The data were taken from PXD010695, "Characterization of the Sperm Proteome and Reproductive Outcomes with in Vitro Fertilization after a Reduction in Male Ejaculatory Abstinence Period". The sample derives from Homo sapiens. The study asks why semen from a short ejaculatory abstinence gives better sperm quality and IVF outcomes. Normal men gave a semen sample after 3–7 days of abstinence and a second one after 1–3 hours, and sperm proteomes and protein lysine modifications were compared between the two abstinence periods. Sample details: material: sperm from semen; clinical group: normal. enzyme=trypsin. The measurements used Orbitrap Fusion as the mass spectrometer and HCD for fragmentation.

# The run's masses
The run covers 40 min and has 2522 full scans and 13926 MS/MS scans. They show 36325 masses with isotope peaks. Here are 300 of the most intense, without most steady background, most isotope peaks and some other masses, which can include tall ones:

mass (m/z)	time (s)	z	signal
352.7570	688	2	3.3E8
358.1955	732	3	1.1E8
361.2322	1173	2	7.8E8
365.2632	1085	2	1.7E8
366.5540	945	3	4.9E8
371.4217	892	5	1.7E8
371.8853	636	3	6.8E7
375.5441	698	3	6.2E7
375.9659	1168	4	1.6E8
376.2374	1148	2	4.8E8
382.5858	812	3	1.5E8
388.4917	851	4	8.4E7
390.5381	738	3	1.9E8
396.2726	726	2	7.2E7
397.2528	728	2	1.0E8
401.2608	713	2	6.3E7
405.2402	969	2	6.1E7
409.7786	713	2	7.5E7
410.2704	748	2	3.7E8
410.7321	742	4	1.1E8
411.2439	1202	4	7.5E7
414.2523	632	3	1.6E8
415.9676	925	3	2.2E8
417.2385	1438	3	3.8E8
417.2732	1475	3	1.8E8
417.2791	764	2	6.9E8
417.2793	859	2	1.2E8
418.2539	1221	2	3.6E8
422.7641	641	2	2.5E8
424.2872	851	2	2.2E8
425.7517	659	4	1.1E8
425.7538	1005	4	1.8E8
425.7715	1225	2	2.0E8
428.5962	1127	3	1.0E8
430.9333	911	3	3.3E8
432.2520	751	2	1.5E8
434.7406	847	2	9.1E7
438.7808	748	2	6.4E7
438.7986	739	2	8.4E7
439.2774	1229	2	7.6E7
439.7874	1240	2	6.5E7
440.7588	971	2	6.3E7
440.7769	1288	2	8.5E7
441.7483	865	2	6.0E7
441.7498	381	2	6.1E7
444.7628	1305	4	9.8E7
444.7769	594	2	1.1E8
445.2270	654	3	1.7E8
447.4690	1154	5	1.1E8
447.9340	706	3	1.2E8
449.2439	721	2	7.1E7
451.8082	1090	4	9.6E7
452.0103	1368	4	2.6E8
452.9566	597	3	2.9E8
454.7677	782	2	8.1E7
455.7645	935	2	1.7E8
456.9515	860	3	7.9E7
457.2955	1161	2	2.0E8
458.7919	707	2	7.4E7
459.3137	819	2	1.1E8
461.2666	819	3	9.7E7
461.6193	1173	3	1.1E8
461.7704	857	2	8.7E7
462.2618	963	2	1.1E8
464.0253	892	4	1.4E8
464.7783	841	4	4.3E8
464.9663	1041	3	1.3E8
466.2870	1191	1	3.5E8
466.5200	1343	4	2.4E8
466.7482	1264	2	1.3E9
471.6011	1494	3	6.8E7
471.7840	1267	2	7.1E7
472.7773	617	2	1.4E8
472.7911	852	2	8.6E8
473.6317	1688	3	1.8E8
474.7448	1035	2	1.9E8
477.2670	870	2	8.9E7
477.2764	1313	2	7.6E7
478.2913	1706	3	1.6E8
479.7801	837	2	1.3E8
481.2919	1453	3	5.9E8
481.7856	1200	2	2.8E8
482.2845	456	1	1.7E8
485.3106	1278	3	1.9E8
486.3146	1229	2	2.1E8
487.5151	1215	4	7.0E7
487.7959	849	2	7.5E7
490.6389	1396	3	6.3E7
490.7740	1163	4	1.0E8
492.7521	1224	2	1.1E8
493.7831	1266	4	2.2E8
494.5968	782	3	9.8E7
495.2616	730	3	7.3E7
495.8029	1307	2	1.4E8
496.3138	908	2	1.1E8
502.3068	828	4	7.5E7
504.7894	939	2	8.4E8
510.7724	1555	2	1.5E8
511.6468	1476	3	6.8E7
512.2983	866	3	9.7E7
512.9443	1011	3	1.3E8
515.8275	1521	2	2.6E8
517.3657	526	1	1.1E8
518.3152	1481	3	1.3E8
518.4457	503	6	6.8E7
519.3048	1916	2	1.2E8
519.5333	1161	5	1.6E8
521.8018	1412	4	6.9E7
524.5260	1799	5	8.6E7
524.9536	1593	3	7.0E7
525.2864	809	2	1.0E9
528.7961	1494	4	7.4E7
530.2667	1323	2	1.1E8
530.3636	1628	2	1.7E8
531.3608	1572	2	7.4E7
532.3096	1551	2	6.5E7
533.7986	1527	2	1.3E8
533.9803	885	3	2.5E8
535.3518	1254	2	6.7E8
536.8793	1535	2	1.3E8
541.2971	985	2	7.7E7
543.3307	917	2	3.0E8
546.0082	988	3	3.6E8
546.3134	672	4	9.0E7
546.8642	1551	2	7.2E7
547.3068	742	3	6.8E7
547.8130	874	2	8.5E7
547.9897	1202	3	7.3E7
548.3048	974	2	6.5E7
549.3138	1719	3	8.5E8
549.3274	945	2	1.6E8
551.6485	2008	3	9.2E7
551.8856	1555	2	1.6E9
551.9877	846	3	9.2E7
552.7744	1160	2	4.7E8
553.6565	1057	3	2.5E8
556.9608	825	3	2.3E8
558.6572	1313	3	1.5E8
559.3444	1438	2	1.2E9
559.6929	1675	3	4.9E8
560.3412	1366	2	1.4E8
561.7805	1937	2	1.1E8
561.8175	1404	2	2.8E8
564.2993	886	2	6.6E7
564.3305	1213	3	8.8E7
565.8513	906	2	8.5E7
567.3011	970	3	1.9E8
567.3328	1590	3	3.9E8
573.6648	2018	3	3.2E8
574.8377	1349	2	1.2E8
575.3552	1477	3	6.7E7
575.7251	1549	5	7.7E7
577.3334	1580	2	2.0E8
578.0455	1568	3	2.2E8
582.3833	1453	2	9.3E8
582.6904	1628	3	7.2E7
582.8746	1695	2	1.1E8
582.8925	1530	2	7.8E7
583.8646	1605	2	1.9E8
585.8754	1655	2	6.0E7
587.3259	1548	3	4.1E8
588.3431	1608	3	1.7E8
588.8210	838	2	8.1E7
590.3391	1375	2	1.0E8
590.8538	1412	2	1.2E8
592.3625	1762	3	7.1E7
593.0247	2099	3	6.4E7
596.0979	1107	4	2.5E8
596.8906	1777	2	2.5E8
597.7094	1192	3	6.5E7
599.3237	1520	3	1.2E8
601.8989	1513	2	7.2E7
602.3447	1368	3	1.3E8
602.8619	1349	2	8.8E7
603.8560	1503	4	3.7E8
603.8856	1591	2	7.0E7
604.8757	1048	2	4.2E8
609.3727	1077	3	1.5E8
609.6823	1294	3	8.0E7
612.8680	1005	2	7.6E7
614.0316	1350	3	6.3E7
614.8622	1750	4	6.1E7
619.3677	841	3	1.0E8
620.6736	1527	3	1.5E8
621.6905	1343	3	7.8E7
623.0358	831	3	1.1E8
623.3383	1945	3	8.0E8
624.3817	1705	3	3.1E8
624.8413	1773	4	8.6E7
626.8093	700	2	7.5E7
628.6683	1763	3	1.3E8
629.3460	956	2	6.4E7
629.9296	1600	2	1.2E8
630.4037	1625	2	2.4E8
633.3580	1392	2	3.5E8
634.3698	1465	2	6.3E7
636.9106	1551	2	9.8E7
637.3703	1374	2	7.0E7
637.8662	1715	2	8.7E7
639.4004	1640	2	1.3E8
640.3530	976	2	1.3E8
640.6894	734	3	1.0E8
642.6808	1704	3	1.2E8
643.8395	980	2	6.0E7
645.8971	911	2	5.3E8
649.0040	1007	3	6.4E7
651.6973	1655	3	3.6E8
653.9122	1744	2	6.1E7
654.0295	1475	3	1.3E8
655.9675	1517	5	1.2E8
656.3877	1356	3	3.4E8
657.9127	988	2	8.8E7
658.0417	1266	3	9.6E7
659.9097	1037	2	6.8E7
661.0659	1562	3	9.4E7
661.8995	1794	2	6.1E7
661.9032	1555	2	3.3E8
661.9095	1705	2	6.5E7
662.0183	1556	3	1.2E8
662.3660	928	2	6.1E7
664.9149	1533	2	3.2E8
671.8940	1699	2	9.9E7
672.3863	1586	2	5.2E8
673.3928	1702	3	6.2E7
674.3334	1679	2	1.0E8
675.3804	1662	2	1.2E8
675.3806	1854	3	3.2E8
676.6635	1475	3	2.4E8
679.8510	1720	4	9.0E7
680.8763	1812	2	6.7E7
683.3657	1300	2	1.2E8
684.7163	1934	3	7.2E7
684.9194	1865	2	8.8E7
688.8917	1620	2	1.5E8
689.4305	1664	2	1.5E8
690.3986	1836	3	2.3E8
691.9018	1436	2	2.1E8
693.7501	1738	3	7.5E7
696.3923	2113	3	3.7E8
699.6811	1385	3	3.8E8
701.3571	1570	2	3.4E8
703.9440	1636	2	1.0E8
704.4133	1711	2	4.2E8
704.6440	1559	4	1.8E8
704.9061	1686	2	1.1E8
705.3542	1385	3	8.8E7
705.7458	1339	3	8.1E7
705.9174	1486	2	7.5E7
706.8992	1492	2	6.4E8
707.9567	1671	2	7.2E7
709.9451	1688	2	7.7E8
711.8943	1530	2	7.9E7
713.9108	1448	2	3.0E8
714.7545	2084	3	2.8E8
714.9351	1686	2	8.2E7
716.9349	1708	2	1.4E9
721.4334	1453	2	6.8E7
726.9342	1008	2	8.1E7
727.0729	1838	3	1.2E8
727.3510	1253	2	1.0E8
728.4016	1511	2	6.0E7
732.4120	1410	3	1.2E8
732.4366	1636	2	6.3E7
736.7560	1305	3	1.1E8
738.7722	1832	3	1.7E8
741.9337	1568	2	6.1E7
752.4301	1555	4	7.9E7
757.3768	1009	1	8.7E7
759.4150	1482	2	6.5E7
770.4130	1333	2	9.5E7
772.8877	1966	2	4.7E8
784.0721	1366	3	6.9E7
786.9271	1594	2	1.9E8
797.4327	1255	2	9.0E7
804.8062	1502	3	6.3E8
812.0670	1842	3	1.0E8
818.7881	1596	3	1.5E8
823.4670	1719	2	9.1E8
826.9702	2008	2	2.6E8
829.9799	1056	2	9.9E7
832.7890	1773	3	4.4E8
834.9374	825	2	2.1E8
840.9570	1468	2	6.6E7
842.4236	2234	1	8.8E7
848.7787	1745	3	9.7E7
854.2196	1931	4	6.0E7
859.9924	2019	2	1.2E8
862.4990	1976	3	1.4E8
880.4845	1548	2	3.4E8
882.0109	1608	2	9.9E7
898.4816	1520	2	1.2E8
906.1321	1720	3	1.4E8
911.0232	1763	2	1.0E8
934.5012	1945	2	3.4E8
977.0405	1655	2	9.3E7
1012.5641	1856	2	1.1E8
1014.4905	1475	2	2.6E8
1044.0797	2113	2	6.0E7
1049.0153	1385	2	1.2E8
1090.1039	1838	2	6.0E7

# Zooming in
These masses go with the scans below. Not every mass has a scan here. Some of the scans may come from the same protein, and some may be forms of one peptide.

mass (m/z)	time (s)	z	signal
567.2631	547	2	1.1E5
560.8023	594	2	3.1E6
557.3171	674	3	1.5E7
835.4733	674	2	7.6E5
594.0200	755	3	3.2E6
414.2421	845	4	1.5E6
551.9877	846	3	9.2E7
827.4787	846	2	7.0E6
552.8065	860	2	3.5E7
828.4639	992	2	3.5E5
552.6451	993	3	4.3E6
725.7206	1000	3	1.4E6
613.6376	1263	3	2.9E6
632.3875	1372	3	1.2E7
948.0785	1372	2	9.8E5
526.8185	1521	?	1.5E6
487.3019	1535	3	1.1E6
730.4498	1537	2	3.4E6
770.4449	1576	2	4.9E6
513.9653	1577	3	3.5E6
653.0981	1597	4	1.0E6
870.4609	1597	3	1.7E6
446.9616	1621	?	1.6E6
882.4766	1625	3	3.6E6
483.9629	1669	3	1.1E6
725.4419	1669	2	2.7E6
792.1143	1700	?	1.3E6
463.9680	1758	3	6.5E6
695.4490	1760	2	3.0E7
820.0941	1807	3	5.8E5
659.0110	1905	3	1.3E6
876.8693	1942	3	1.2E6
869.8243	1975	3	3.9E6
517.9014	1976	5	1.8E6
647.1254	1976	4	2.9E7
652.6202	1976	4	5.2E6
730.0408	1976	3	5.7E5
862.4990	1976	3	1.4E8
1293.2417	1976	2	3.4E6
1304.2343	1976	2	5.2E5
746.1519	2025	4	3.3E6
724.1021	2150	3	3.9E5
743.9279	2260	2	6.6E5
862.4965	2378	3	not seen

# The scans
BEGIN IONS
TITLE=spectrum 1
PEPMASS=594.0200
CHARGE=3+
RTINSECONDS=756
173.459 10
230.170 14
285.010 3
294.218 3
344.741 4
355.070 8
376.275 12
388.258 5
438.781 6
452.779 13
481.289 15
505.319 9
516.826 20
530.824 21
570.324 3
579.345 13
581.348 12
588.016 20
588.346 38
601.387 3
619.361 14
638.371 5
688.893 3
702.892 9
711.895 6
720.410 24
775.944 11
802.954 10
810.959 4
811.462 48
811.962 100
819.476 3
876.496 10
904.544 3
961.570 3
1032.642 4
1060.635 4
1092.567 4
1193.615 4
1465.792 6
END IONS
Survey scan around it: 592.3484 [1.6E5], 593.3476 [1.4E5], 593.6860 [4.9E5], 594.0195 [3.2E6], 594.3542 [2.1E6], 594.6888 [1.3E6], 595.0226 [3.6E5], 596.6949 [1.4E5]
Proposed sequence: (+229.16)-K(+229.16)TSEGVTNEK(+229.16), firm
From: Peptidyl-prolyl cis-trans isomerase FKBP5 (FKBP5, Q13451)
Explained peaks:
mz,ion
230.170,tag ion
294.218,b1^2+
344.741,b2^2+
376.275,y1
388.258,b3^2+
452.779,b4^2+
481.289,b5^2+
505.319,y2
530.824,b6^2+
581.348,b7^2+
588.016,parent-H2O^3+
588.346,parent-NH3^3+
619.361,y3
638.371,b8^2+
702.892,b9^2+
720.410,y4
819.476,y5
876.496,y6
904.544,b4
961.570,b5
1032.642,a6
1060.635,b6
1092.567,y8
1193.615,y9

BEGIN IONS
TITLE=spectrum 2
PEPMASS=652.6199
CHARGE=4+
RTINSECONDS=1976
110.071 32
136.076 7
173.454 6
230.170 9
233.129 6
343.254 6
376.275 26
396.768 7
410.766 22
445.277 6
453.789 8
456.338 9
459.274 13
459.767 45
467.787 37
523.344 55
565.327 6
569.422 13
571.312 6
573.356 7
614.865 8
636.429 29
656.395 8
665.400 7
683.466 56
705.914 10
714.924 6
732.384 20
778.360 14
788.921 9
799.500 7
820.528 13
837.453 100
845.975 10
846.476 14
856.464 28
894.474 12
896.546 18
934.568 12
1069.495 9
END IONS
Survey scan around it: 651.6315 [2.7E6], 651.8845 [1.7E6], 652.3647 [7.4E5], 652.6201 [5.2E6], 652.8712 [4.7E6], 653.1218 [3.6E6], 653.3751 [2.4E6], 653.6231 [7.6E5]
Proposed sequence: (+229.16)-LILNHNPLTTVEDPYLFK(+229.16) with a sodium ion in place of a proton (+21.982 Da) (unlocalised), good
From: Leucine-rich repeat-containing protein 37A2 (LRRC37A2, A6NM11) (or a close relative)
Explained peaks:
mz,ion
110.071,imm. H
136.076,imm. Y
230.170,tag ion
343.254,b1
376.275,y1
410.766,b5^2+
456.338,b2
459.274,b6-NH3^2+
467.787,b6^2+
523.344,y2
569.422,b3
614.865,b9-NH3^2+
636.429,y3
683.466,b4
714.924,b11-NH3^2+
732.384,y10^2+
788.921,y11^2+
820.528,b5
837.453,y12^2+
856.464,b13^2+
894.474,y13^2+
896.546,y5
934.568,b6

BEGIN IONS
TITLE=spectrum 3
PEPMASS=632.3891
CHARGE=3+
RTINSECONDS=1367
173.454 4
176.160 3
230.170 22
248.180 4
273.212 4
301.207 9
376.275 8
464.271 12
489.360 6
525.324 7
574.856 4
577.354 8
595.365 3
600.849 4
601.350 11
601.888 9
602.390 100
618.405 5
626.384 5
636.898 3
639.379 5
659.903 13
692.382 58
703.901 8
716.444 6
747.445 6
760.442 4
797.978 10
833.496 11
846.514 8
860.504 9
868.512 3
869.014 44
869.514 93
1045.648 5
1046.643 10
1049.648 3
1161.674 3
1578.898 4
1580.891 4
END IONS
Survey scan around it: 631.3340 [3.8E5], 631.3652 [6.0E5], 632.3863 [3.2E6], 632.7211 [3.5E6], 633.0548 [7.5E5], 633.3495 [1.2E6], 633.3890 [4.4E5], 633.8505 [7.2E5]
Proposed sequence: (+229.16)-AYIN(+0.98)K(+229.16)VEELK(+229.16), firm
From: Acyl-CoA-binding protein (DBI, P07108)
Explained peaks:
mz,ion
230.170,tag ion
273.212,a1
301.207,b1
376.275,y1
464.271,b2
489.360,y2
525.324,b5^2+
574.856,b6^2+
577.354,b3
602.390,y6^2+
618.405,y3
626.384,parent-H2O^3+
639.379,b7^2+
659.903,y7^2+
692.382,b4
703.901,b8^2+
716.444,y8^2+
747.445,y4
760.442,b9^2+
797.978,y9^2+
846.514,y5
1049.648,b5

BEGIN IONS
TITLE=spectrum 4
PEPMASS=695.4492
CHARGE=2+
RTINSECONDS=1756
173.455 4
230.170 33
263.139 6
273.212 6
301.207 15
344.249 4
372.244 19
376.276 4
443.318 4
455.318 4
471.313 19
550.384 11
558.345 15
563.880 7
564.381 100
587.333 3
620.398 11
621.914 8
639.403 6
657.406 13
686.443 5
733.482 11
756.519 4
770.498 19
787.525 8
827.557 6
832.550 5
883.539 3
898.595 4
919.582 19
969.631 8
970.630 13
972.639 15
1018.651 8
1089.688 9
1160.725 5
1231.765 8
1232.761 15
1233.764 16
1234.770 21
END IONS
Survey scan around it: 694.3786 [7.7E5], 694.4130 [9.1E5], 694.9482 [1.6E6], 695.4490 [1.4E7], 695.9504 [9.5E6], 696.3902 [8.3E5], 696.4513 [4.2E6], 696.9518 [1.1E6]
Proposed sequence: (+229.16)-AAVSVLK(+229.16)PF, firm
From: Leucine-rich repeat-containing protein 37A2 (LRRC37A2, A6NM11) (or a close relative)
Explained peaks:
mz,ion
230.170,tag ion
263.139,y2
273.212,a1
301.207,b1
344.249,a2
372.244,b2
443.318,a3
455.318,int K(+229.16)P
471.313,b3
558.345,b4
564.381,b7^2+
620.398,y3
639.403,b5-H2O
686.443,parent-H2O^2+
733.482,y4
770.498,b6
832.550,y5
919.582,y6
1018.651,y7
1089.688,y8

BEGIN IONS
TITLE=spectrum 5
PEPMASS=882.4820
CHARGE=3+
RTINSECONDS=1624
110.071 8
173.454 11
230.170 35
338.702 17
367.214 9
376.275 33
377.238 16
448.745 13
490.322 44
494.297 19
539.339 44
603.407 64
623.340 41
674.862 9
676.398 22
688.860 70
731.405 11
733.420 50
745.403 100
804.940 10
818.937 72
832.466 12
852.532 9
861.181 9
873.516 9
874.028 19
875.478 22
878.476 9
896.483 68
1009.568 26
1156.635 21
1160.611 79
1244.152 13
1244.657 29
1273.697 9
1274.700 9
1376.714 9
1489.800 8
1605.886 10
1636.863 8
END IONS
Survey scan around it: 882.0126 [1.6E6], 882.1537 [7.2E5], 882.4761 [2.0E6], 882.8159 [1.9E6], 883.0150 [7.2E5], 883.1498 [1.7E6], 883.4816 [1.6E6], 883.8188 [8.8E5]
Proposed sequence: (+229.16)-TK(+229.16)PSDEEMLFIYGHYK(+229.16), firm
From: Acyl-CoA-binding protein (DBI, P07108)
Explained peaks:
mz,ion
110.071,imm. H
230.170,tag ion
338.702,y3^2+
367.214,y4^2+
376.275,y1
448.745,y5^2+
494.297,b5^2+
539.339,y2
623.340,b7^2+
676.398,y3
688.860,b8^2+
733.420,y4
745.403,b9^2+
818.937,b10^2+
875.478,b11^2+
896.483,y5
1009.568,y6
1156.635,y7
1376.714,b8
1489.800,b9
1636.863,b10
Likely interfering peptide: (+229.16)-FLIPNASQAESK(+229.16)/2 at m/z 882.01, with b2 490.322, b3 603.407, y6 878.476, y9 1160.611, y10 1273.697

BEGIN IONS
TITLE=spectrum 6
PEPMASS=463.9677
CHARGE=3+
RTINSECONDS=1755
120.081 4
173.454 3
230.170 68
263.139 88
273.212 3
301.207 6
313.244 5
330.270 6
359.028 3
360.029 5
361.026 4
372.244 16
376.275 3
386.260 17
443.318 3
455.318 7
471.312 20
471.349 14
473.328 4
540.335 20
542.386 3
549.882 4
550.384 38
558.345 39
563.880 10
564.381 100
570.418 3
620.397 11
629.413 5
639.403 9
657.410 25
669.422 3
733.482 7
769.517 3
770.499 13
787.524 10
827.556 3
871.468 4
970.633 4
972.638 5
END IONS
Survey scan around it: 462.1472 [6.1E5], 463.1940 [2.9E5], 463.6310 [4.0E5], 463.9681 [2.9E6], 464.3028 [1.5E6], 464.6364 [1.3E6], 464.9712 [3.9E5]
The same neutral mass as scan 4, at another charge and at about the same time. Shared peaks include that scan's b2, b3, b4, b6, b7^2+, y2, y3 and y4.
Proposed sequence: (+229.16)-AAVSVLK(+229.16)PF, firm
From: Leucine-rich repeat-containing protein 37A2 (LRRC37A2, A6NM11) (or a close relative)
Explained peaks:
mz,ion
120.081,imm. F
230.170,tag ion
263.139,y2
273.212,a1
301.207,b1
372.244,b2
443.318,a3
455.318,int K(+229.16)P
471.312,b3
471.349,int LK(+229.16)
540.335,b4-H2O
558.345,b4
564.381,b7^2+
570.418,int VLK(+229.16)
620.397,y3
639.403,b5-H2O
657.410,b5
733.482,y4
770.499,b6

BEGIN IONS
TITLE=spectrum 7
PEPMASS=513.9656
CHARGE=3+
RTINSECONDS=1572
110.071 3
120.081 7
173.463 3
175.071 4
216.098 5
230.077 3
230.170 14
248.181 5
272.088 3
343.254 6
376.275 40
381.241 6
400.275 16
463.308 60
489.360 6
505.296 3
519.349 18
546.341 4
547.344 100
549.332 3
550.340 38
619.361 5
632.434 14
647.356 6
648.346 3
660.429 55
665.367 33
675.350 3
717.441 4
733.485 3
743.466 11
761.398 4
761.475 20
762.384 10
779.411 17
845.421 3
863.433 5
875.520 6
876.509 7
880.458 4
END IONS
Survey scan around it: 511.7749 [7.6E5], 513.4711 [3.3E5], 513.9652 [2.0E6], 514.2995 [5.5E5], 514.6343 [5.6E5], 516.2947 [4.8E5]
Proposed sequence: (+229.16)-LGFITNN(+0.98)SSK(+229.16), firm
From: Glycerol-3-phosphate phosphatase (PGP, A6NDG6)
Explained peaks:
mz,ion
120.081,imm. F
175.071,int SS
216.098,int TN
230.077,int NN(+0.98)
230.170,tag ion
343.254,b1
376.275,y1
400.275,b2
463.308,y2
519.349,a3
547.344,b3
550.340,y3
632.434,a4
647.356,y4-H2O
648.346,y4-NH3
660.429,b4
665.367,y4
733.485,a5
743.466,b5-H2O
761.398,y5-H2O
761.475,b5
762.384,y5-NH3
779.411,y5
863.433,y6-NH3
875.520,b6
880.458,y6

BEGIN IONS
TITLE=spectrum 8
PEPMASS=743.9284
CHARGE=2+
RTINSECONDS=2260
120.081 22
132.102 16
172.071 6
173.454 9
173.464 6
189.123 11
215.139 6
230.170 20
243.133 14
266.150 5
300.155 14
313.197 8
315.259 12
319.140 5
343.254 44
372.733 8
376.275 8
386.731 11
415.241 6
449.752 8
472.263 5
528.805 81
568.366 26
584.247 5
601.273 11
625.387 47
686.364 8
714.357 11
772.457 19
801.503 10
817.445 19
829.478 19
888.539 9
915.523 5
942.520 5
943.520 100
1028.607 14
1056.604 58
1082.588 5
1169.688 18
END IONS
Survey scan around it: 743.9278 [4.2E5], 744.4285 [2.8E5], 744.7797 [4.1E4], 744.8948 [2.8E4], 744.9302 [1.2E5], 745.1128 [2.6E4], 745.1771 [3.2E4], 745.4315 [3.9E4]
Proposed sequence: (+229.16)-IPQGFGNLLEGL, firm
From: Sperm surface protein Sp17 (SPA17, Q15506)
Explained peaks:
mz,ion
120.081,imm. F
132.102,y1
172.071,int GN
189.123,y2
215.139,int LE-CO
230.170,tag ion
243.133,int LE
300.155,y3-H2O
315.259,a1
319.140,int FGN
343.254,b1
568.366,b3
601.273,int PQGFGN
625.387,b4
772.457,b5
829.478,b6
915.523,a7
943.520,b7
1028.607,a8
1056.604,b8
1169.688,b9

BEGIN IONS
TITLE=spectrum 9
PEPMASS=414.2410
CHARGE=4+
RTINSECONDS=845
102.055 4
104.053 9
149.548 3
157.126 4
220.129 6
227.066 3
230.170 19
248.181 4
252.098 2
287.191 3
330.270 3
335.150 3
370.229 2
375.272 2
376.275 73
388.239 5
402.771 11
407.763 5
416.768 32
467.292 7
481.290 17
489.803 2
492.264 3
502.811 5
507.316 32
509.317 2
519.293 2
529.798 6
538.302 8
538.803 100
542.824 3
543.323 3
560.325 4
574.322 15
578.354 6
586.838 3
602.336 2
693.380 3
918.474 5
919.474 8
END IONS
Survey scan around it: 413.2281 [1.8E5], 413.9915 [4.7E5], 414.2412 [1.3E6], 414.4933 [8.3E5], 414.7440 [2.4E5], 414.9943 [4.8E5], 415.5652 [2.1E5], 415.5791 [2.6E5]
Proposed sequence: (+229.16)-GTSK(+229.16)EDAMK(+229.16), firm
From: Acyl-CoA-binding protein (DBI, P07108)
Explained peaks:
mz,ion
102.055,imm. E
104.053,imm. M
230.170,tag ion
287.191,b1
370.229,b2-H2O
376.275,y1
388.239,b2
407.763,b4-H2O^2+
416.768,b4^2+
481.290,b5^2+
507.316,y2
529.798,b6-H2O^2+
538.803,b6^2+
574.322,b7^2+
578.354,y3
602.336,int K(+229.16)ED
693.380,y4

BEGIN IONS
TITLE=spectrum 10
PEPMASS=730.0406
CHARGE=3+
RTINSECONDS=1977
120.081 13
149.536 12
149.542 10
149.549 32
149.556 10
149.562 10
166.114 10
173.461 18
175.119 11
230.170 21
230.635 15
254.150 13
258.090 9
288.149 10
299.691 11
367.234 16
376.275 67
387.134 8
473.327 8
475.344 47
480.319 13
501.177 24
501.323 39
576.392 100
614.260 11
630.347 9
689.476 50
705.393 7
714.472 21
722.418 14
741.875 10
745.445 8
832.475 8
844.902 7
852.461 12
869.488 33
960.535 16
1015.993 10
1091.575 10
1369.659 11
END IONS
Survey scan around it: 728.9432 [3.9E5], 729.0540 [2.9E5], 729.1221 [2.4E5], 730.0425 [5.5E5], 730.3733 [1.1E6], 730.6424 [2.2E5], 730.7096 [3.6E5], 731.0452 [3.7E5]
Proposed sequence: (+229.16)-TGIPFSQMIFFDDERR, firm
From: Magnesium-dependent phosphatase 1 (MDP1, Q86V88)
Explained peaks:
mz,ion
120.081,imm. F
166.114,y2^2+
175.119,y1
230.170,tag ion
230.635,y3^2+
288.149,y4^2+
473.327,a3
501.323,b3
745.445,b5
832.475,b6
960.535,b7
1091.575,b8

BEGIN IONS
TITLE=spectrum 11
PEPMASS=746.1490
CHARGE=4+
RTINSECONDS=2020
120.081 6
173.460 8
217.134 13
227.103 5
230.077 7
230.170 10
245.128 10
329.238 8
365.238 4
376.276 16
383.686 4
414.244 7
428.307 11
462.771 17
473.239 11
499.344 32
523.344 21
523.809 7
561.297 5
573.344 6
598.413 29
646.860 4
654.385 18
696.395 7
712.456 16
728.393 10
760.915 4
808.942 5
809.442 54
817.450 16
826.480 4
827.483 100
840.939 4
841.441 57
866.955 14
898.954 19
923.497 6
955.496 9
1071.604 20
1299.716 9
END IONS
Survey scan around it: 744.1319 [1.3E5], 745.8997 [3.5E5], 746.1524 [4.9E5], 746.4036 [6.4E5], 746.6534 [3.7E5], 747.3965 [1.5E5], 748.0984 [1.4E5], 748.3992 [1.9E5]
Proposed sequence: not identified

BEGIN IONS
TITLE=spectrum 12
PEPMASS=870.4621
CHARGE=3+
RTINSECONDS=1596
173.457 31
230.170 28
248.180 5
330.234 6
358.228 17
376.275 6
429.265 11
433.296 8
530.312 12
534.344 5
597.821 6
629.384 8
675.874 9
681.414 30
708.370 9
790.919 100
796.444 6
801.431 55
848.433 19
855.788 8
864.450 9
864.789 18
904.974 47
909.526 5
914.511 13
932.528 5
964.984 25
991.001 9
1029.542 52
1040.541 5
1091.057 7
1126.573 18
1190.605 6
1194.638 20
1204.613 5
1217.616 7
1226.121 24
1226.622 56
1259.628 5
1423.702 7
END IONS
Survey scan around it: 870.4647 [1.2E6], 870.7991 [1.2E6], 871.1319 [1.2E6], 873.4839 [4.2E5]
Proposed sequence: (+229.16)-QATVGDIN(+0.98)TERPGMLDFTGK(+229.16), firm
From: Acyl-CoA-binding protein (DBI, P07108)
Explained peaks:
mz,ion
230.170,tag ion
330.234,a1
358.228,b1
376.275,y1
429.265,b2
433.296,y2
530.312,b3
534.344,y3
597.821,y9^2+
629.384,b4
675.874,y10^2+
681.414,y4
708.370,b11^2+
790.919,y12^2+
796.444,y5
801.431,b6
848.433,y13^2+
864.450,parent-H2O^3+
864.789,parent-NH3^3+
904.974,y14^2+
909.526,y6
914.511,b7
964.984,b16^2+
991.001,y16^2+
1029.542,b8
1040.541,y17^2+
1091.057,y18^2+
1126.573,y19^2+
1194.638,y9
1259.628,b10

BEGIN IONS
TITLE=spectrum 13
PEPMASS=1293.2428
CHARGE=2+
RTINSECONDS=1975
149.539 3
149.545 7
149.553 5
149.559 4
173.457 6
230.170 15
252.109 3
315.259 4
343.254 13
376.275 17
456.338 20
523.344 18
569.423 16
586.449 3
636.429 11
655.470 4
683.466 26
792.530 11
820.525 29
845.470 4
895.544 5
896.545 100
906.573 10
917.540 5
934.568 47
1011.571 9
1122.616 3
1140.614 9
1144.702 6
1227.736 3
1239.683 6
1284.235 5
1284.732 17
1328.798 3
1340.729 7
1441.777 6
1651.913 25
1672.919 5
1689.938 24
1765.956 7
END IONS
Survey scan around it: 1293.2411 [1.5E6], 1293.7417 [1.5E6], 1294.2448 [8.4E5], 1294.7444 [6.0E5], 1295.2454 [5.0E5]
Against scan 2, the neutral mass is about 21.98 Da lighter. The peaks in common include scan 2's b3, b4, b5, b6, y1, y2, y3 and y5. Moved by the same mass, divided by the ion's charge: that scan's b13^2+ to 845.470.
Proposed sequence: (+229.16)-LILNHNPLTTVEDPYLFK(+229.16), firm
From: Leucine-rich repeat-containing protein 37A2 (LRRC37A2, A6NM11) (or a close relative)
Explained peaks:
mz,ion
230.170,tag ion
252.109,int NH
315.259,a1
343.254,b1
376.275,y1
456.338,b2
523.344,y2
569.423,b3
636.429,y3
655.470,a4
683.466,b4
792.530,a5
820.525,b5
845.470,b13^2+
896.545,y5
906.573,a6
917.540,b6-NH3
934.568,b6
1011.571,y6
1140.614,y7
1144.702,b8
1227.736,b9-H2O
1239.683,y8
1284.235,parent-H2O^2+
1284.732,parent-NH3^2+
1328.798,b10-H2O
1340.729,y9
1441.777,y10
1651.913,y12
1672.919,b13-NH3
1689.938,b13
1765.956,y13

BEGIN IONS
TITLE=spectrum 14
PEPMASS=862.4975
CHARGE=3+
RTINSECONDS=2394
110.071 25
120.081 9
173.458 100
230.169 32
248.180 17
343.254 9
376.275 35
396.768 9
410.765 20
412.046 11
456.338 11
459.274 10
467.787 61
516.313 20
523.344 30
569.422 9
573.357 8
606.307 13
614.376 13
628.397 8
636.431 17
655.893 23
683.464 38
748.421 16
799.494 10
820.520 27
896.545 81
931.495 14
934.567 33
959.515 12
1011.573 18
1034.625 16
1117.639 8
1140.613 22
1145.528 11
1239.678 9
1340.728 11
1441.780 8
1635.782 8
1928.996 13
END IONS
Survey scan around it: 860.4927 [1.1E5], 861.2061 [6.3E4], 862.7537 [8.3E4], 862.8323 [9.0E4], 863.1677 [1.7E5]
Same neutral mass as scan 13, in a different charge state, but 7 min later. Recurring here: scan 13's y2, y3, y5, y6, y7, y8, y9 and y10.
Proposed sequence: (+229.16)-LILNHNPLTTVEDPYLFK(+229.16), firm
From: Leucine-rich repeat-containing protein 37A2 (LRRC37A2, A6NM11) (or a close relative)
Explained peaks:
mz,ion
110.071,imm. H
120.081,imm. F
230.169,tag ion
343.254,b1
376.275,y1
410.765,b5^2+
456.338,b2
459.274,b6-NH3^2+
467.787,b6^2+
516.313,b7^2+
523.344,y2
569.422,b3
614.376,b9-H2O^2+
636.431,y3
683.464,b4
799.494,y4
820.520,b5
896.545,y5
934.567,b6
1011.573,y6
1140.613,y7
1239.678,y8
1340.728,y9
1441.780,y10

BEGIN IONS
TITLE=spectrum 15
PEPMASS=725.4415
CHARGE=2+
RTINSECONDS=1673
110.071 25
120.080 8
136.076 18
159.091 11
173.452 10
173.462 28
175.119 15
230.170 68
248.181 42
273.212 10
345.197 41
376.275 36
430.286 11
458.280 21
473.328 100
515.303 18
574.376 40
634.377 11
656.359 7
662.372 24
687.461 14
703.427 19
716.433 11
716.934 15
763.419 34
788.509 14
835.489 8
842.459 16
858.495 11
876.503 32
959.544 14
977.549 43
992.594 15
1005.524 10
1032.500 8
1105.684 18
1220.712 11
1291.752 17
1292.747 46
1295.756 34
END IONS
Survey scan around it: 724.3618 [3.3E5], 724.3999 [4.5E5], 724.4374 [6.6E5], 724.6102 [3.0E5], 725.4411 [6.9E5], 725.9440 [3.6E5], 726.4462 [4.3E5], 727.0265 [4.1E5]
Proposed sequence: (+229.16)-DLGFTITPK(+229.16), firm
From: Leucine-rich repeat-containing protein 37A2 (LRRC37A2, A6NM11) (or a close relative)
Explained peaks:
mz,ion
120.080,imm. F
230.170,tag ion
345.197,b1
376.275,y1
430.286,a2
458.280,b2
473.328,y2
515.303,b3
574.376,y3
634.377,a4
662.372,b4
687.461,y4
716.433,parent-H2O^2+
716.934,parent-H2O^2+ M+1
763.419,b5
788.509,y5
858.495,b6-H2O
876.503,b6
959.544,b7-H2O
977.549,b7
992.594,y7
1105.684,y8

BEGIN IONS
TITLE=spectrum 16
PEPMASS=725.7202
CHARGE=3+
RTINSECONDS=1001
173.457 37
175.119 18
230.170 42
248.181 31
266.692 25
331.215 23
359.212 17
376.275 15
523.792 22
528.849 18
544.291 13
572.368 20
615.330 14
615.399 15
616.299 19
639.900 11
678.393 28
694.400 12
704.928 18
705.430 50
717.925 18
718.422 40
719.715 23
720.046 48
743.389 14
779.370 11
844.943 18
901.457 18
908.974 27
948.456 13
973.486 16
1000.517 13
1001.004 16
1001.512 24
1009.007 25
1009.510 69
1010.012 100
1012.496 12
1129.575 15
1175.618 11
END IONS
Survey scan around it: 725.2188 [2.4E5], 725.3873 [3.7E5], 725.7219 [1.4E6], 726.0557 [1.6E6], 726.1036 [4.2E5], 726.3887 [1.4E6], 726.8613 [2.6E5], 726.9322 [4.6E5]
Proposed sequence: (+229.16)-EQGAQASVENAAEEK(+229.16)R, firm
From: Leucine-rich repeat-containing protein 37A2 (LRRC37A2, A6NM11) (or a close relative)
Explained peaks:
mz,ion
175.119,y1
230.170,tag ion
266.692,y2^2+
331.215,y3^2+
359.212,b1
523.792,y7^2+
544.291,b3
615.330,b4
719.715,parent-H2O^3+
720.046,parent-NH3^3+
743.389,b5
844.943,y14^2+
901.457,b7
908.974,y15^2+
1000.517,b8
1001.004,b15^2+
1001.512,b15^2+ M+1
1129.575,b9
1175.618,y8

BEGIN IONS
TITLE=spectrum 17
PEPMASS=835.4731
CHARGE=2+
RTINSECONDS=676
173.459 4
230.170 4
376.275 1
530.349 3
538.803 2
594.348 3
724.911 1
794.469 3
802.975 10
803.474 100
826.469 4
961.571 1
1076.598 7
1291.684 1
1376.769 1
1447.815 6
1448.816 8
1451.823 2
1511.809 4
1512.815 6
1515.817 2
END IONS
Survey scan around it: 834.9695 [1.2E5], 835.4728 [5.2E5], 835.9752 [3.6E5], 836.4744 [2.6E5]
Relative to scan 9, the neutral mass is about 16.00 Da heavier. Recurring here: that scan's b6^2+ and y1. Moved by the same mass: scan 9's y3 to 594.348.
Proposed sequence: (+229.16)-GTSK(+229.16)EDAM(+15.99)K(+229.16), good
From: Acyl-CoA-binding protein (DBI, P07108)
Explained peaks:
mz,ion
230.170,tag ion
376.275,y1
530.349,y3-CH4SO
538.803,b6^2+
594.348,y3
803.474,parent-CH4SO^2+
826.469,parent-H2O^2+
961.571,b5
1076.598,b6

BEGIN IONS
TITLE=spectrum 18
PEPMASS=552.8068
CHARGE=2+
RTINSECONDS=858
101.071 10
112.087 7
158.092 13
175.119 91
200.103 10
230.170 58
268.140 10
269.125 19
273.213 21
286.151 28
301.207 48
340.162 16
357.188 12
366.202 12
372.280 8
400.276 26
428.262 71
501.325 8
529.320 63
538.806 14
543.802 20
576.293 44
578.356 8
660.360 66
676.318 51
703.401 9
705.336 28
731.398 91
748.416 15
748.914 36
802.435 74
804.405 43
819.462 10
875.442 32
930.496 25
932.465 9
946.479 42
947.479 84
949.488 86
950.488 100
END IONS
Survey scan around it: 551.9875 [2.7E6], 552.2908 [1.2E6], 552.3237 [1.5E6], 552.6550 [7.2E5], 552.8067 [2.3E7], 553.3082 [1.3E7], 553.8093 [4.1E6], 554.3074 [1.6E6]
Proposed sequence: (+229.16)-AVEMAAQR, firm
From: Glycerol-3-phosphate phosphatase (PGP, A6NDG6)
Explained peaks:
mz,ion
101.071,imm. Q
112.087,imm. R-NH3
158.092,y1-NH3
175.119,y1
200.103,int AQ
230.170,tag ion
273.213,a1
286.151,y2-NH3
301.207,b1
357.188,y3-NH3
372.280,a2
400.276,b2
501.325,a3
529.320,b3
543.802,parent-H2O^2+
576.293,y5
660.360,b4
703.401,a5
705.336,y6
731.398,b5
802.435,b6
804.405,y7
930.496,b7

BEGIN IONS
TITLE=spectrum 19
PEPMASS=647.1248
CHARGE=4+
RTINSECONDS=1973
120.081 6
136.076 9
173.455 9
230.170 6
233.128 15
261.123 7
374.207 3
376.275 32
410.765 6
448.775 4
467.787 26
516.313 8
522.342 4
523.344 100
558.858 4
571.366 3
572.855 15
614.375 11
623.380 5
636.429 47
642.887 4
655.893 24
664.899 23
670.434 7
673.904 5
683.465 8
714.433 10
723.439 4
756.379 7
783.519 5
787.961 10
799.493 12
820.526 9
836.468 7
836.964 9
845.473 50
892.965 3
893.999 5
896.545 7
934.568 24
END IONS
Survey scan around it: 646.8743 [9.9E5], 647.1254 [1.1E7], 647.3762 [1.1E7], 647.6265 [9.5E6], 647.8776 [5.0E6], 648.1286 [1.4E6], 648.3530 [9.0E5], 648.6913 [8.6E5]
The same neutral mass as scan 14, at another charge, but 7 min earlier. Recurring here: that scan's b6, b6^2+, b7^2+, y1, y2, y3, y4 and y5.
Proposed sequence: (+229.16)-LILNHNPLTTVEDPYLFK(+229.16), firm
From: Leucine-rich repeat-containing protein 37A2 (LRRC37A2, A6NM11) (or a close relative)
Explained peaks:
mz,ion
120.081,imm. F
136.076,imm. Y
230.170,tag ion
233.128,int PY-CO
261.123,int PY
374.207,int PYL
376.275,y1
410.765,b5^2+
448.775,y5^2+
467.787,b6^2+
516.313,b7^2+
523.344,y2
572.855,b8^2+
614.375,b9-H2O^2+
623.380,b9^2+
636.429,y3
664.899,b10-H2O^2+
673.904,b10^2+
683.465,b4
714.433,b11-H2O^2+
723.439,b11^2+
787.961,b12^2+
799.493,y4
820.526,b5
836.468,b13-H2O^2+
836.964,b13-NH3^2+
845.473,b13^2+
893.999,b14^2+
896.545,y5
934.568,b6

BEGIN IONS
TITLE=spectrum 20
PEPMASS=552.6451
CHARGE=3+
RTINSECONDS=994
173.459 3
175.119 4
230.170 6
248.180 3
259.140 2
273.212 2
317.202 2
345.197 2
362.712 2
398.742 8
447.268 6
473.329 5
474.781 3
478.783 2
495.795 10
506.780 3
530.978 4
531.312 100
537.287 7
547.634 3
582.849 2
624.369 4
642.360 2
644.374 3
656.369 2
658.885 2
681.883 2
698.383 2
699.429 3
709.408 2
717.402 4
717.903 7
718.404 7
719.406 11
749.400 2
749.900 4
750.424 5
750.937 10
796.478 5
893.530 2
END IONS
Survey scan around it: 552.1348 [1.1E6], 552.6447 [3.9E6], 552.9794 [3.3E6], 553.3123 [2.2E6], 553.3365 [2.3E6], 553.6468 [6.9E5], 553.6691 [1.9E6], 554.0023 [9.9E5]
Proposed sequence: (+229.16)-DM(+15.99)YK(+229.16)PLSATR, good
From: Leucine-rich repeat-containing protein 37A2 (LRRC37A2, A6NM11)
Explained peaks:
mz,ion
175.119,y1
230.170,tag ion
259.140,y2-NH3
317.202,a1
345.197,b1
506.780,b4^2+
531.312,parent-CH4SO^3+
582.849,y8^2+
624.369,y9-CH4SO^2+
644.374,y6
656.369,y9^2+
681.883,b8-H2O^2+

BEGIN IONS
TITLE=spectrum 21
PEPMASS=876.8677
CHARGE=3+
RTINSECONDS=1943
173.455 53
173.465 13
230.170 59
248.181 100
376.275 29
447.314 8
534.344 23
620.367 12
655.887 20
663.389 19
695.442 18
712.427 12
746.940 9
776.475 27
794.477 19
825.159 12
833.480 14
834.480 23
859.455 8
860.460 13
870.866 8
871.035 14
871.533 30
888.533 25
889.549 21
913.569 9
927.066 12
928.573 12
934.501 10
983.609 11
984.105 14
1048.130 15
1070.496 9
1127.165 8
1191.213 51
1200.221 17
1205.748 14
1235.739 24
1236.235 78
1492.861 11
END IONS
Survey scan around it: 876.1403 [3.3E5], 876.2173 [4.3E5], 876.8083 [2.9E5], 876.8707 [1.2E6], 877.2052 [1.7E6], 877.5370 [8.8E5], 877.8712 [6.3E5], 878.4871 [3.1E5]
Proposed sequence: (+229.16)-WK(+229.16)DLTHAISILESAK(+229.16)AR picked at isotope +2, tentative
From: Leucine-rich repeat-containing protein 37A2 (LRRC37A2, A6NM11) (or a close relative), if the peptide is right
Explained peaks:
mz,ion
230.170,tag ion
620.367,b6^2+
655.887,b7^2+
712.427,b8^2+
746.940,b9-H2O^2+
888.533,b3
983.609,b4-H2O
1191.213,b15^2+
1492.861,b9-H2O

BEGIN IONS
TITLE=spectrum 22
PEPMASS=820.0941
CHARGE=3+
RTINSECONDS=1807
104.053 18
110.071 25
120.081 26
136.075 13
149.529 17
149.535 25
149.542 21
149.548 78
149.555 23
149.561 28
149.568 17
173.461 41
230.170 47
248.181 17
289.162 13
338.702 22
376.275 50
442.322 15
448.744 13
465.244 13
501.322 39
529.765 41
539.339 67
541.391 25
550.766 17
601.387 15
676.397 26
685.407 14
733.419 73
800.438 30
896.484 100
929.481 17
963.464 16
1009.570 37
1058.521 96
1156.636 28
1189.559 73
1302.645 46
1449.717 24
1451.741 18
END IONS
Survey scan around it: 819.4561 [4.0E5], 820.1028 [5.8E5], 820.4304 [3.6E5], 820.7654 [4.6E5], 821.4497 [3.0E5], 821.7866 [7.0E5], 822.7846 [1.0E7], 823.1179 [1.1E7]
Against scan 5, this peptide measures about 187.16 Da lighter. Shared peaks include scan 5's y2, y3, y3^2+, y4, y5, y5^2+, y6 and y7. Shifted by that mass, divided by the ion's charge: that scan's b7^2+ to 529.765, b8 to 1189.559, b9 to 1302.645, b10 to 1449.717.
Proposed sequence: (+229.16)-TK(+42.01)PSDEEMLFIYGHYK(+229.16), good
From: Acyl-CoA-binding protein (DBI, P07108)
Explained peaks:
mz,ion
104.053,imm. M
110.071,imm. H
120.081,imm. F
136.075,imm. Y
230.170,tag ion
338.702,y3^2+
376.275,y1
448.744,y5^2+
465.244,b6^2+
501.322,b2
529.765,b7^2+
539.339,y2
676.397,y3
685.407,b4
733.419,y4
800.438,b5
896.484,y5
929.481,b6
1009.570,y6
1058.521,b7
1156.636,y7
1189.559,b8
1302.645,b9
1449.717,b10

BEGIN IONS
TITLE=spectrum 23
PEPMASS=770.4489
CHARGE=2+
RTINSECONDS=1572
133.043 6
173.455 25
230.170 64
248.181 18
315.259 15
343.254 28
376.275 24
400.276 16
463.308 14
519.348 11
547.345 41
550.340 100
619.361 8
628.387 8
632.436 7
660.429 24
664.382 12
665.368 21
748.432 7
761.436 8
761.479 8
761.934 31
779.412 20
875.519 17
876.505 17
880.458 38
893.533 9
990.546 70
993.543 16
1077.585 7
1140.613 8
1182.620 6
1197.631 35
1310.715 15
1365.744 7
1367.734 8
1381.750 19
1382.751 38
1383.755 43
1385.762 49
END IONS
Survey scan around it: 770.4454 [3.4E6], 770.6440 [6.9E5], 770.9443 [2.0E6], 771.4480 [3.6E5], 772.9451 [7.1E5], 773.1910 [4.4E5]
The same neutral mass as scan 7, in a different charge state and at about the same time. The peaks in common include scan 7's b5, b6, y1, y2, y3, y4, y5 and y6.
Proposed sequence: (+229.16)-LGFITNN(+0.98)SSK(+229.16), good; (+229.16)-LGFITN(+0.98)NSSK(+229.16), speculative
From: Glycerol-3-phosphate phosphatase (PGP, A6NDG6)
Explained peaks, assuming the first:
mz,ion
230.170,tag ion
315.259,a1
343.254,b1
376.275,y1
400.276,b2
463.308,y2
519.348,a3
547.345,b3
550.340,y3
632.436,a4
660.429,b4
665.368,y4
761.436,parent-H2O^2+
761.479,b5
761.934,parent-NH3^2+
779.412,y5
875.519,b6
880.458,y6
990.546,b7
993.543,y7
1077.585,b8
1140.613,y8
1197.631,y9

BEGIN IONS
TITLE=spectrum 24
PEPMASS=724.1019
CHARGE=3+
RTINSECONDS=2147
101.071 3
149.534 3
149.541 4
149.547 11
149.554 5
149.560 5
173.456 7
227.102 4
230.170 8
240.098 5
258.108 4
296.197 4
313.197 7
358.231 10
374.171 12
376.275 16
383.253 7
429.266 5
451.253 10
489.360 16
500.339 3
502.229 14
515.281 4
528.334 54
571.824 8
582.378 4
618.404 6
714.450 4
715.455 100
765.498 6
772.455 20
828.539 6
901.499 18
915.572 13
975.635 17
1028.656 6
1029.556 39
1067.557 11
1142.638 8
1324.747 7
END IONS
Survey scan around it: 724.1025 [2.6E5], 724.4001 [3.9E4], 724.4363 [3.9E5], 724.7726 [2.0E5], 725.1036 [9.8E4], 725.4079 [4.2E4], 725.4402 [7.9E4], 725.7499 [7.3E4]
Proposed sequence: (+229.16)-AQVPFEQILSLPELK(+229.16), firm
From: Calcium and integrin-binding protein 1 (CIB1, Q99828)
Explained peaks:
mz,ion
101.071,imm. Q
227.102,int PE
230.170,tag ion
240.098,int EQ-H2O
258.108,int EQ
358.231,y4^2+
374.171,int PFE
376.275,y1
429.266,b2
489.360,y2
500.339,a3
502.229,int PFEQ
528.334,b3
618.404,y3
715.455,y4
772.455,b5
828.539,y5
901.499,b6
915.572,y6
1028.656,y7
1029.556,b7
1142.638,b8
1324.747,b10-H2O

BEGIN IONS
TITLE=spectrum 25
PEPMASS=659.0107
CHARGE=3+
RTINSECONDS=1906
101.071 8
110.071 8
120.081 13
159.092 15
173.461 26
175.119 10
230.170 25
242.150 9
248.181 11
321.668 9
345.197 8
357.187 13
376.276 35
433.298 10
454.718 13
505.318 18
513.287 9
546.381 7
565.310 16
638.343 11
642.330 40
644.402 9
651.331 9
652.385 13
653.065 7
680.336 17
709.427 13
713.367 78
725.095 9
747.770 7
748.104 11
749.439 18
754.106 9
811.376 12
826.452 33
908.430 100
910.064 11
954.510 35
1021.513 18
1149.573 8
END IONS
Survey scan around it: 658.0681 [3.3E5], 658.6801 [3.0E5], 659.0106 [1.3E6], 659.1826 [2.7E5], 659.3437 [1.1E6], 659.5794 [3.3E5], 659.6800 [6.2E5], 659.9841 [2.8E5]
Proposed sequence: (+229.16)-DPAEALQLPMDYVQR, firm
From: Phenylalanine--tRNA ligase alpha subunit (FARSA, Q9Y285)
Explained peaks:
mz,ion
101.071,imm. Q
175.119,y1
230.170,tag ion
242.150,int LQ
345.197,b1
454.718,y7^2+
513.287,b3
565.310,y4
642.330,b4
680.336,y5
713.367,b5
811.376,y6
826.452,b6
908.430,y7
954.510,b7
1021.513,y8
1149.573,y9

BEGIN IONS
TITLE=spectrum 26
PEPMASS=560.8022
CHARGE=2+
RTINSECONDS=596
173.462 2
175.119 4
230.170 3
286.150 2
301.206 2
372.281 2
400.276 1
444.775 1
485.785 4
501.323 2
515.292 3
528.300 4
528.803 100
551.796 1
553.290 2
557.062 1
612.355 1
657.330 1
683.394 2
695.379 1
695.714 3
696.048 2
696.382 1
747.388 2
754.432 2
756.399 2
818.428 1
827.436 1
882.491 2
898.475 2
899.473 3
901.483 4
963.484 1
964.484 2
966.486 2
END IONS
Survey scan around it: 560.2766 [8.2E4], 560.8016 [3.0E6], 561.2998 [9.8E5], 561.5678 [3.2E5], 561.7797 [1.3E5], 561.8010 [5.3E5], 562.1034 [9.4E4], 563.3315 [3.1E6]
Compared with scan 18, this peptide measures about 15.99 Da heavier. The peaks in common include that scan's b1, b2 and y1. Shifted by that mass: scan 18's b5 to 747.388, b6 to 818.428.
Proposed sequence: (+229.16)-AVEM(+15.99)AAQR, good
From: Glycerol-3-phosphate phosphatase (PGP, A6NDG6)
Explained peaks:
mz,ion
175.119,y1
230.170,tag ion
286.150,y2-NH3
301.206,b1
372.281,a2
400.276,b2
501.323,a3
528.803,parent-CH4SO^2+
551.796,parent-H2O^2+
612.355,b4-CH4SO
657.330,y6-CH4SO
683.394,b5-CH4SO
747.388,b5
754.432,b6-CH4SO
756.399,y7-CH4SO
818.428,b6
882.491,b7-CH4SO

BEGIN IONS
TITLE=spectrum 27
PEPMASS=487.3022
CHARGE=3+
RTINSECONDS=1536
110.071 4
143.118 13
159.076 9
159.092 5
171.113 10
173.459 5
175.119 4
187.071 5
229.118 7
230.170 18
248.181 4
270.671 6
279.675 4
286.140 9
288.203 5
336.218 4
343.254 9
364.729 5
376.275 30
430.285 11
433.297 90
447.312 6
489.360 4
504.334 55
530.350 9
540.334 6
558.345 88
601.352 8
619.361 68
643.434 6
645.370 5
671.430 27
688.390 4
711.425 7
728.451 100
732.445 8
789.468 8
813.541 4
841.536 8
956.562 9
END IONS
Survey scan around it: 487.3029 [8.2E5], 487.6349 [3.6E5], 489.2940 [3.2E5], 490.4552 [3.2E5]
Proposed sequence: (+229.16)-LSQLGLDAGK(+229.16), firm
From: TGF-beta-activated kinase 1 and MAP3K7-binding protein 1 (TAB1, Q15750)
Explained peaks:
mz,ion
143.118,int LG-CO
159.076,int DA-CO
171.113,int LG
187.071,int DA
229.118,int LD
230.170,tag ion
286.140,int GLD
343.254,b1
376.275,y1
430.285,b2
433.297,y2
504.334,y3
530.350,a3
540.334,b3-H2O
558.345,b3
601.352,y4-H2O
619.361,y4
643.434,a4
671.430,b4
711.425,b5-NH3
728.451,b5
732.445,y5
789.468,y6
813.541,a6
841.536,b6
956.562,b7

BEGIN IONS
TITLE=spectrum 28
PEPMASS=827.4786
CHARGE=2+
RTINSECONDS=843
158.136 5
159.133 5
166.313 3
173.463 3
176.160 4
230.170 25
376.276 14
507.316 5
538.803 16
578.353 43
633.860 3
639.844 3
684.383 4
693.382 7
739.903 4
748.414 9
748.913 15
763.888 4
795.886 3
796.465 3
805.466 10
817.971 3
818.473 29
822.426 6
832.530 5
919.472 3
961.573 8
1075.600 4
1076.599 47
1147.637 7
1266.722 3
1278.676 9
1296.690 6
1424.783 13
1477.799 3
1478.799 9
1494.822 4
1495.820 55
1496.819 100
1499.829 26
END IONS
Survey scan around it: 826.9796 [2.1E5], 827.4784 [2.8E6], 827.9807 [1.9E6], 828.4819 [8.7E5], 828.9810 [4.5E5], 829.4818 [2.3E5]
The same neutral mass as scan 9, in a different charge state and at about the same time. The peaks in common include that scan's b6^2+, y1, y2, y3 and y4.
Proposed sequence: (+229.16)-GTSK(+229.16)EDAMK(+229.16), firm
From: Acyl-CoA-binding protein (DBI, P07108)
Explained peaks:
mz,ion
230.170,tag ion
376.276,y1
507.316,y2
538.803,b6^2+
578.353,y3
633.860,y7^2+
639.844,b8^2+
684.383,y8^2+
693.382,y4
818.473,parent-H2O^2+
822.426,y5
832.530,b4
961.573,b5
1076.599,b6
1147.637,b7
1266.722,y7
1278.676,b8

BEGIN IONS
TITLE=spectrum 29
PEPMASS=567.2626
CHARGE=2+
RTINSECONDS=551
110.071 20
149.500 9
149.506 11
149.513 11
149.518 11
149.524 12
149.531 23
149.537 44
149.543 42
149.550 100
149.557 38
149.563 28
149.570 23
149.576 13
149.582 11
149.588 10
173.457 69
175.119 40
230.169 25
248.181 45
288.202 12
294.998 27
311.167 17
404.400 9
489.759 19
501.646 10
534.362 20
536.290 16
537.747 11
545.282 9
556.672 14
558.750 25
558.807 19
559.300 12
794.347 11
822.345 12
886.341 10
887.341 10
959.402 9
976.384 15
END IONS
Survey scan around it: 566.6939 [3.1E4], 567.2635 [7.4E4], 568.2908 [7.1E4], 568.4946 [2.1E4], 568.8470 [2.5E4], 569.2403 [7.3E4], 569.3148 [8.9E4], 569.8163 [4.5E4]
Proposed sequence: no peptide assigned

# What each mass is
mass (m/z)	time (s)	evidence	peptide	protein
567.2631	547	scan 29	unlabelled	-
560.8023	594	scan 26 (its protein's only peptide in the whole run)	(+229.16)-AVEM(+15.99)AAQR	PGP (rests on one peptide)
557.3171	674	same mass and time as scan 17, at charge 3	(+229.16)-GTSK(+229.16)EDAM(+15.99)K(+229.16)	DBI
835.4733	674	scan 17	(+229.16)-GTSK(+229.16)EDAM(+15.99)K(+229.16)	DBI
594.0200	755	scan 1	(+229.16)-K(+229.16)TSEGVTNEK(+229.16)	FKBP5
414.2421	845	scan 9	(+229.16)-GTSK(+229.16)EDAMK(+229.16)	DBI
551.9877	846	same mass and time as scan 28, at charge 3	(+229.16)-GTSK(+229.16)EDAMK(+229.16)	DBI
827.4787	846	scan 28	(+229.16)-GTSK(+229.16)EDAMK(+229.16)	DBI
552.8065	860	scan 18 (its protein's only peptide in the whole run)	(+229.16)-AVEMAAQR	PGP (rests on one peptide)
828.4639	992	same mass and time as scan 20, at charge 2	(+229.16)-DM(+15.99)YK(+229.16)PLSATR	LRRC37A2
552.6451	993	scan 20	(+229.16)-DM(+15.99)YK(+229.16)PLSATR	LRRC37A2
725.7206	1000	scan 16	(+229.16)-EQGAQASVENAAEEK(+229.16)R	LRRC37A2 (or a close relative)
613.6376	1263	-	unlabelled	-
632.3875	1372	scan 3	(+229.16)-AYIN(+0.98)K(+229.16)VEELK(+229.16)	DBI
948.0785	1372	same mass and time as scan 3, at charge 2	(+229.16)-AYIN(+0.98)K(+229.16)VEELK(+229.16)	DBI
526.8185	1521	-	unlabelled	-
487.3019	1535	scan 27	(+229.16)-LSQLGLDAGK(+229.16)	TAB1
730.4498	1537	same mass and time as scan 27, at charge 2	(+229.16)-LSQLGLDAGK(+229.16)	TAB1
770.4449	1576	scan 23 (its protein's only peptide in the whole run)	(+229.16)-LGFITNN(+0.98)SSK(+229.16) (site uncertain)	PGP (rests on one peptide)
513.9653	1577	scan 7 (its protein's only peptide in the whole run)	(+229.16)-LGFITNN(+0.98)SSK(+229.16)	PGP (rests on one peptide)
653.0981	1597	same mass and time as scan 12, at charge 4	(+229.16)-QATVGDIN(+0.98)TERPGMLDFTGK(+229.16)	DBI
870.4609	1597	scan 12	(+229.16)-QATVGDIN(+0.98)TERPGMLDFTGK(+229.16)	DBI
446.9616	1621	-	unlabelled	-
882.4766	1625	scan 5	(+229.16)-TK(+229.16)PSDEEMLFIYGHYK(+229.16)	DBI
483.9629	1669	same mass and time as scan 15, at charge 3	(+229.16)-DLGFTITPK(+229.16)	LRRC37A2 (or a close relative)
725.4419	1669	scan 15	(+229.16)-DLGFTITPK(+229.16)	LRRC37A2 (or a close relative)
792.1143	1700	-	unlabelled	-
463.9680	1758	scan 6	(+229.16)-AAVSVLK(+229.16)PF	LRRC37A2 (or a close relative)
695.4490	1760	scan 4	(+229.16)-AAVSVLK(+229.16)PF	LRRC37A2 (or a close relative)
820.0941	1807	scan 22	(+229.16)-TK(+42.01)PSDEEMLFIYGHYK(+229.16)	DBI
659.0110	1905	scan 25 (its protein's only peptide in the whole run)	(+229.16)-DPAEALQLPMDYVQR	FARSA (rests on one peptide)
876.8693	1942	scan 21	(+229.16)-WK(+229.16)DLTHAISILESAK(+229.16)AR picked at isotope +2 (uncertain)	LRRC37A2 (or a close relative), if the peptide is right
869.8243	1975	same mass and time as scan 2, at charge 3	(+229.16)-LILNHNPLTTVEDPYLFK(+229.16) + a sodium ion in place of a proton (+21.982 Da) (site open)	LRRC37A2 (or a close relative)
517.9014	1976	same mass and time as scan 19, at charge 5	(+229.16)-LILNHNPLTTVEDPYLFK(+229.16)	LRRC37A2 (or a close relative)
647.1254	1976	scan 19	(+229.16)-LILNHNPLTTVEDPYLFK(+229.16)	LRRC37A2 (or a close relative)
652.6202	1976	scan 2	(+229.16)-LILNHNPLTTVEDPYLFK(+229.16) plus a sodium ion in place of a proton (+21.982 Da), site not determined	LRRC37A2 (or a close relative)
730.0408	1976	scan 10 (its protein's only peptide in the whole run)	(+229.16)-TGIPFSQMIFFDDERR	MDP1 (rests on one peptide)
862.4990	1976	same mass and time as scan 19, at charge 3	(+229.16)-LILNHNPLTTVEDPYLFK(+229.16)	LRRC37A2 (or a close relative)
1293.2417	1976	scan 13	(+229.16)-LILNHNPLTTVEDPYLFK(+229.16)	LRRC37A2 (or a close relative)
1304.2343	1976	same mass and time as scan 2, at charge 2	(+229.16)-LILNHNPLTTVEDPYLFK(+229.16) with a sodium ion in place of a proton (+21.982 Da); the site is not settled	LRRC37A2 (or a close relative)
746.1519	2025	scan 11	unlabelled	-
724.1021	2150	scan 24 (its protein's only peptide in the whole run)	(+229.16)-AQVPFEQILSLPELK(+229.16)	CIB1 (rests on one peptide)
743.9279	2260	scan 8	(+229.16)-IPQGFGNLLEGL	SPA17
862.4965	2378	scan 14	(+229.16)-LILNHNPLTTVEDPYLFK(+229.16)	LRRC37A2 (or a close relative)

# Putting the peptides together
- Scans 2, 4, 6, 13, 14, 15, 16, 19 and 20: 5 peptides of Leucine-rich repeat-containing protein 37A2 (LRRC37A2, A6NM11). These scans cover residues 667-675, 969-986, 1190-1205, 1243-1251 and 1652-1661 of its 1700 residues. 4 of the peptides could also come from a close relative. Scan 21 may belong here too.
- Scans 3, 5, 9, 12, 17, 22 and 28: 4 peptides of Acyl-CoA-binding protein (DBI, P07108). These scans cover residues 18-53 and 64-82 of its 87 residues.
- Scans 7, 18, 23 and 26: 2 peptides of Glycerol-3-phosphate phosphatase (PGP, A6NDG6). These scans cover residues 63-72 and 221-228 of its 321 residues.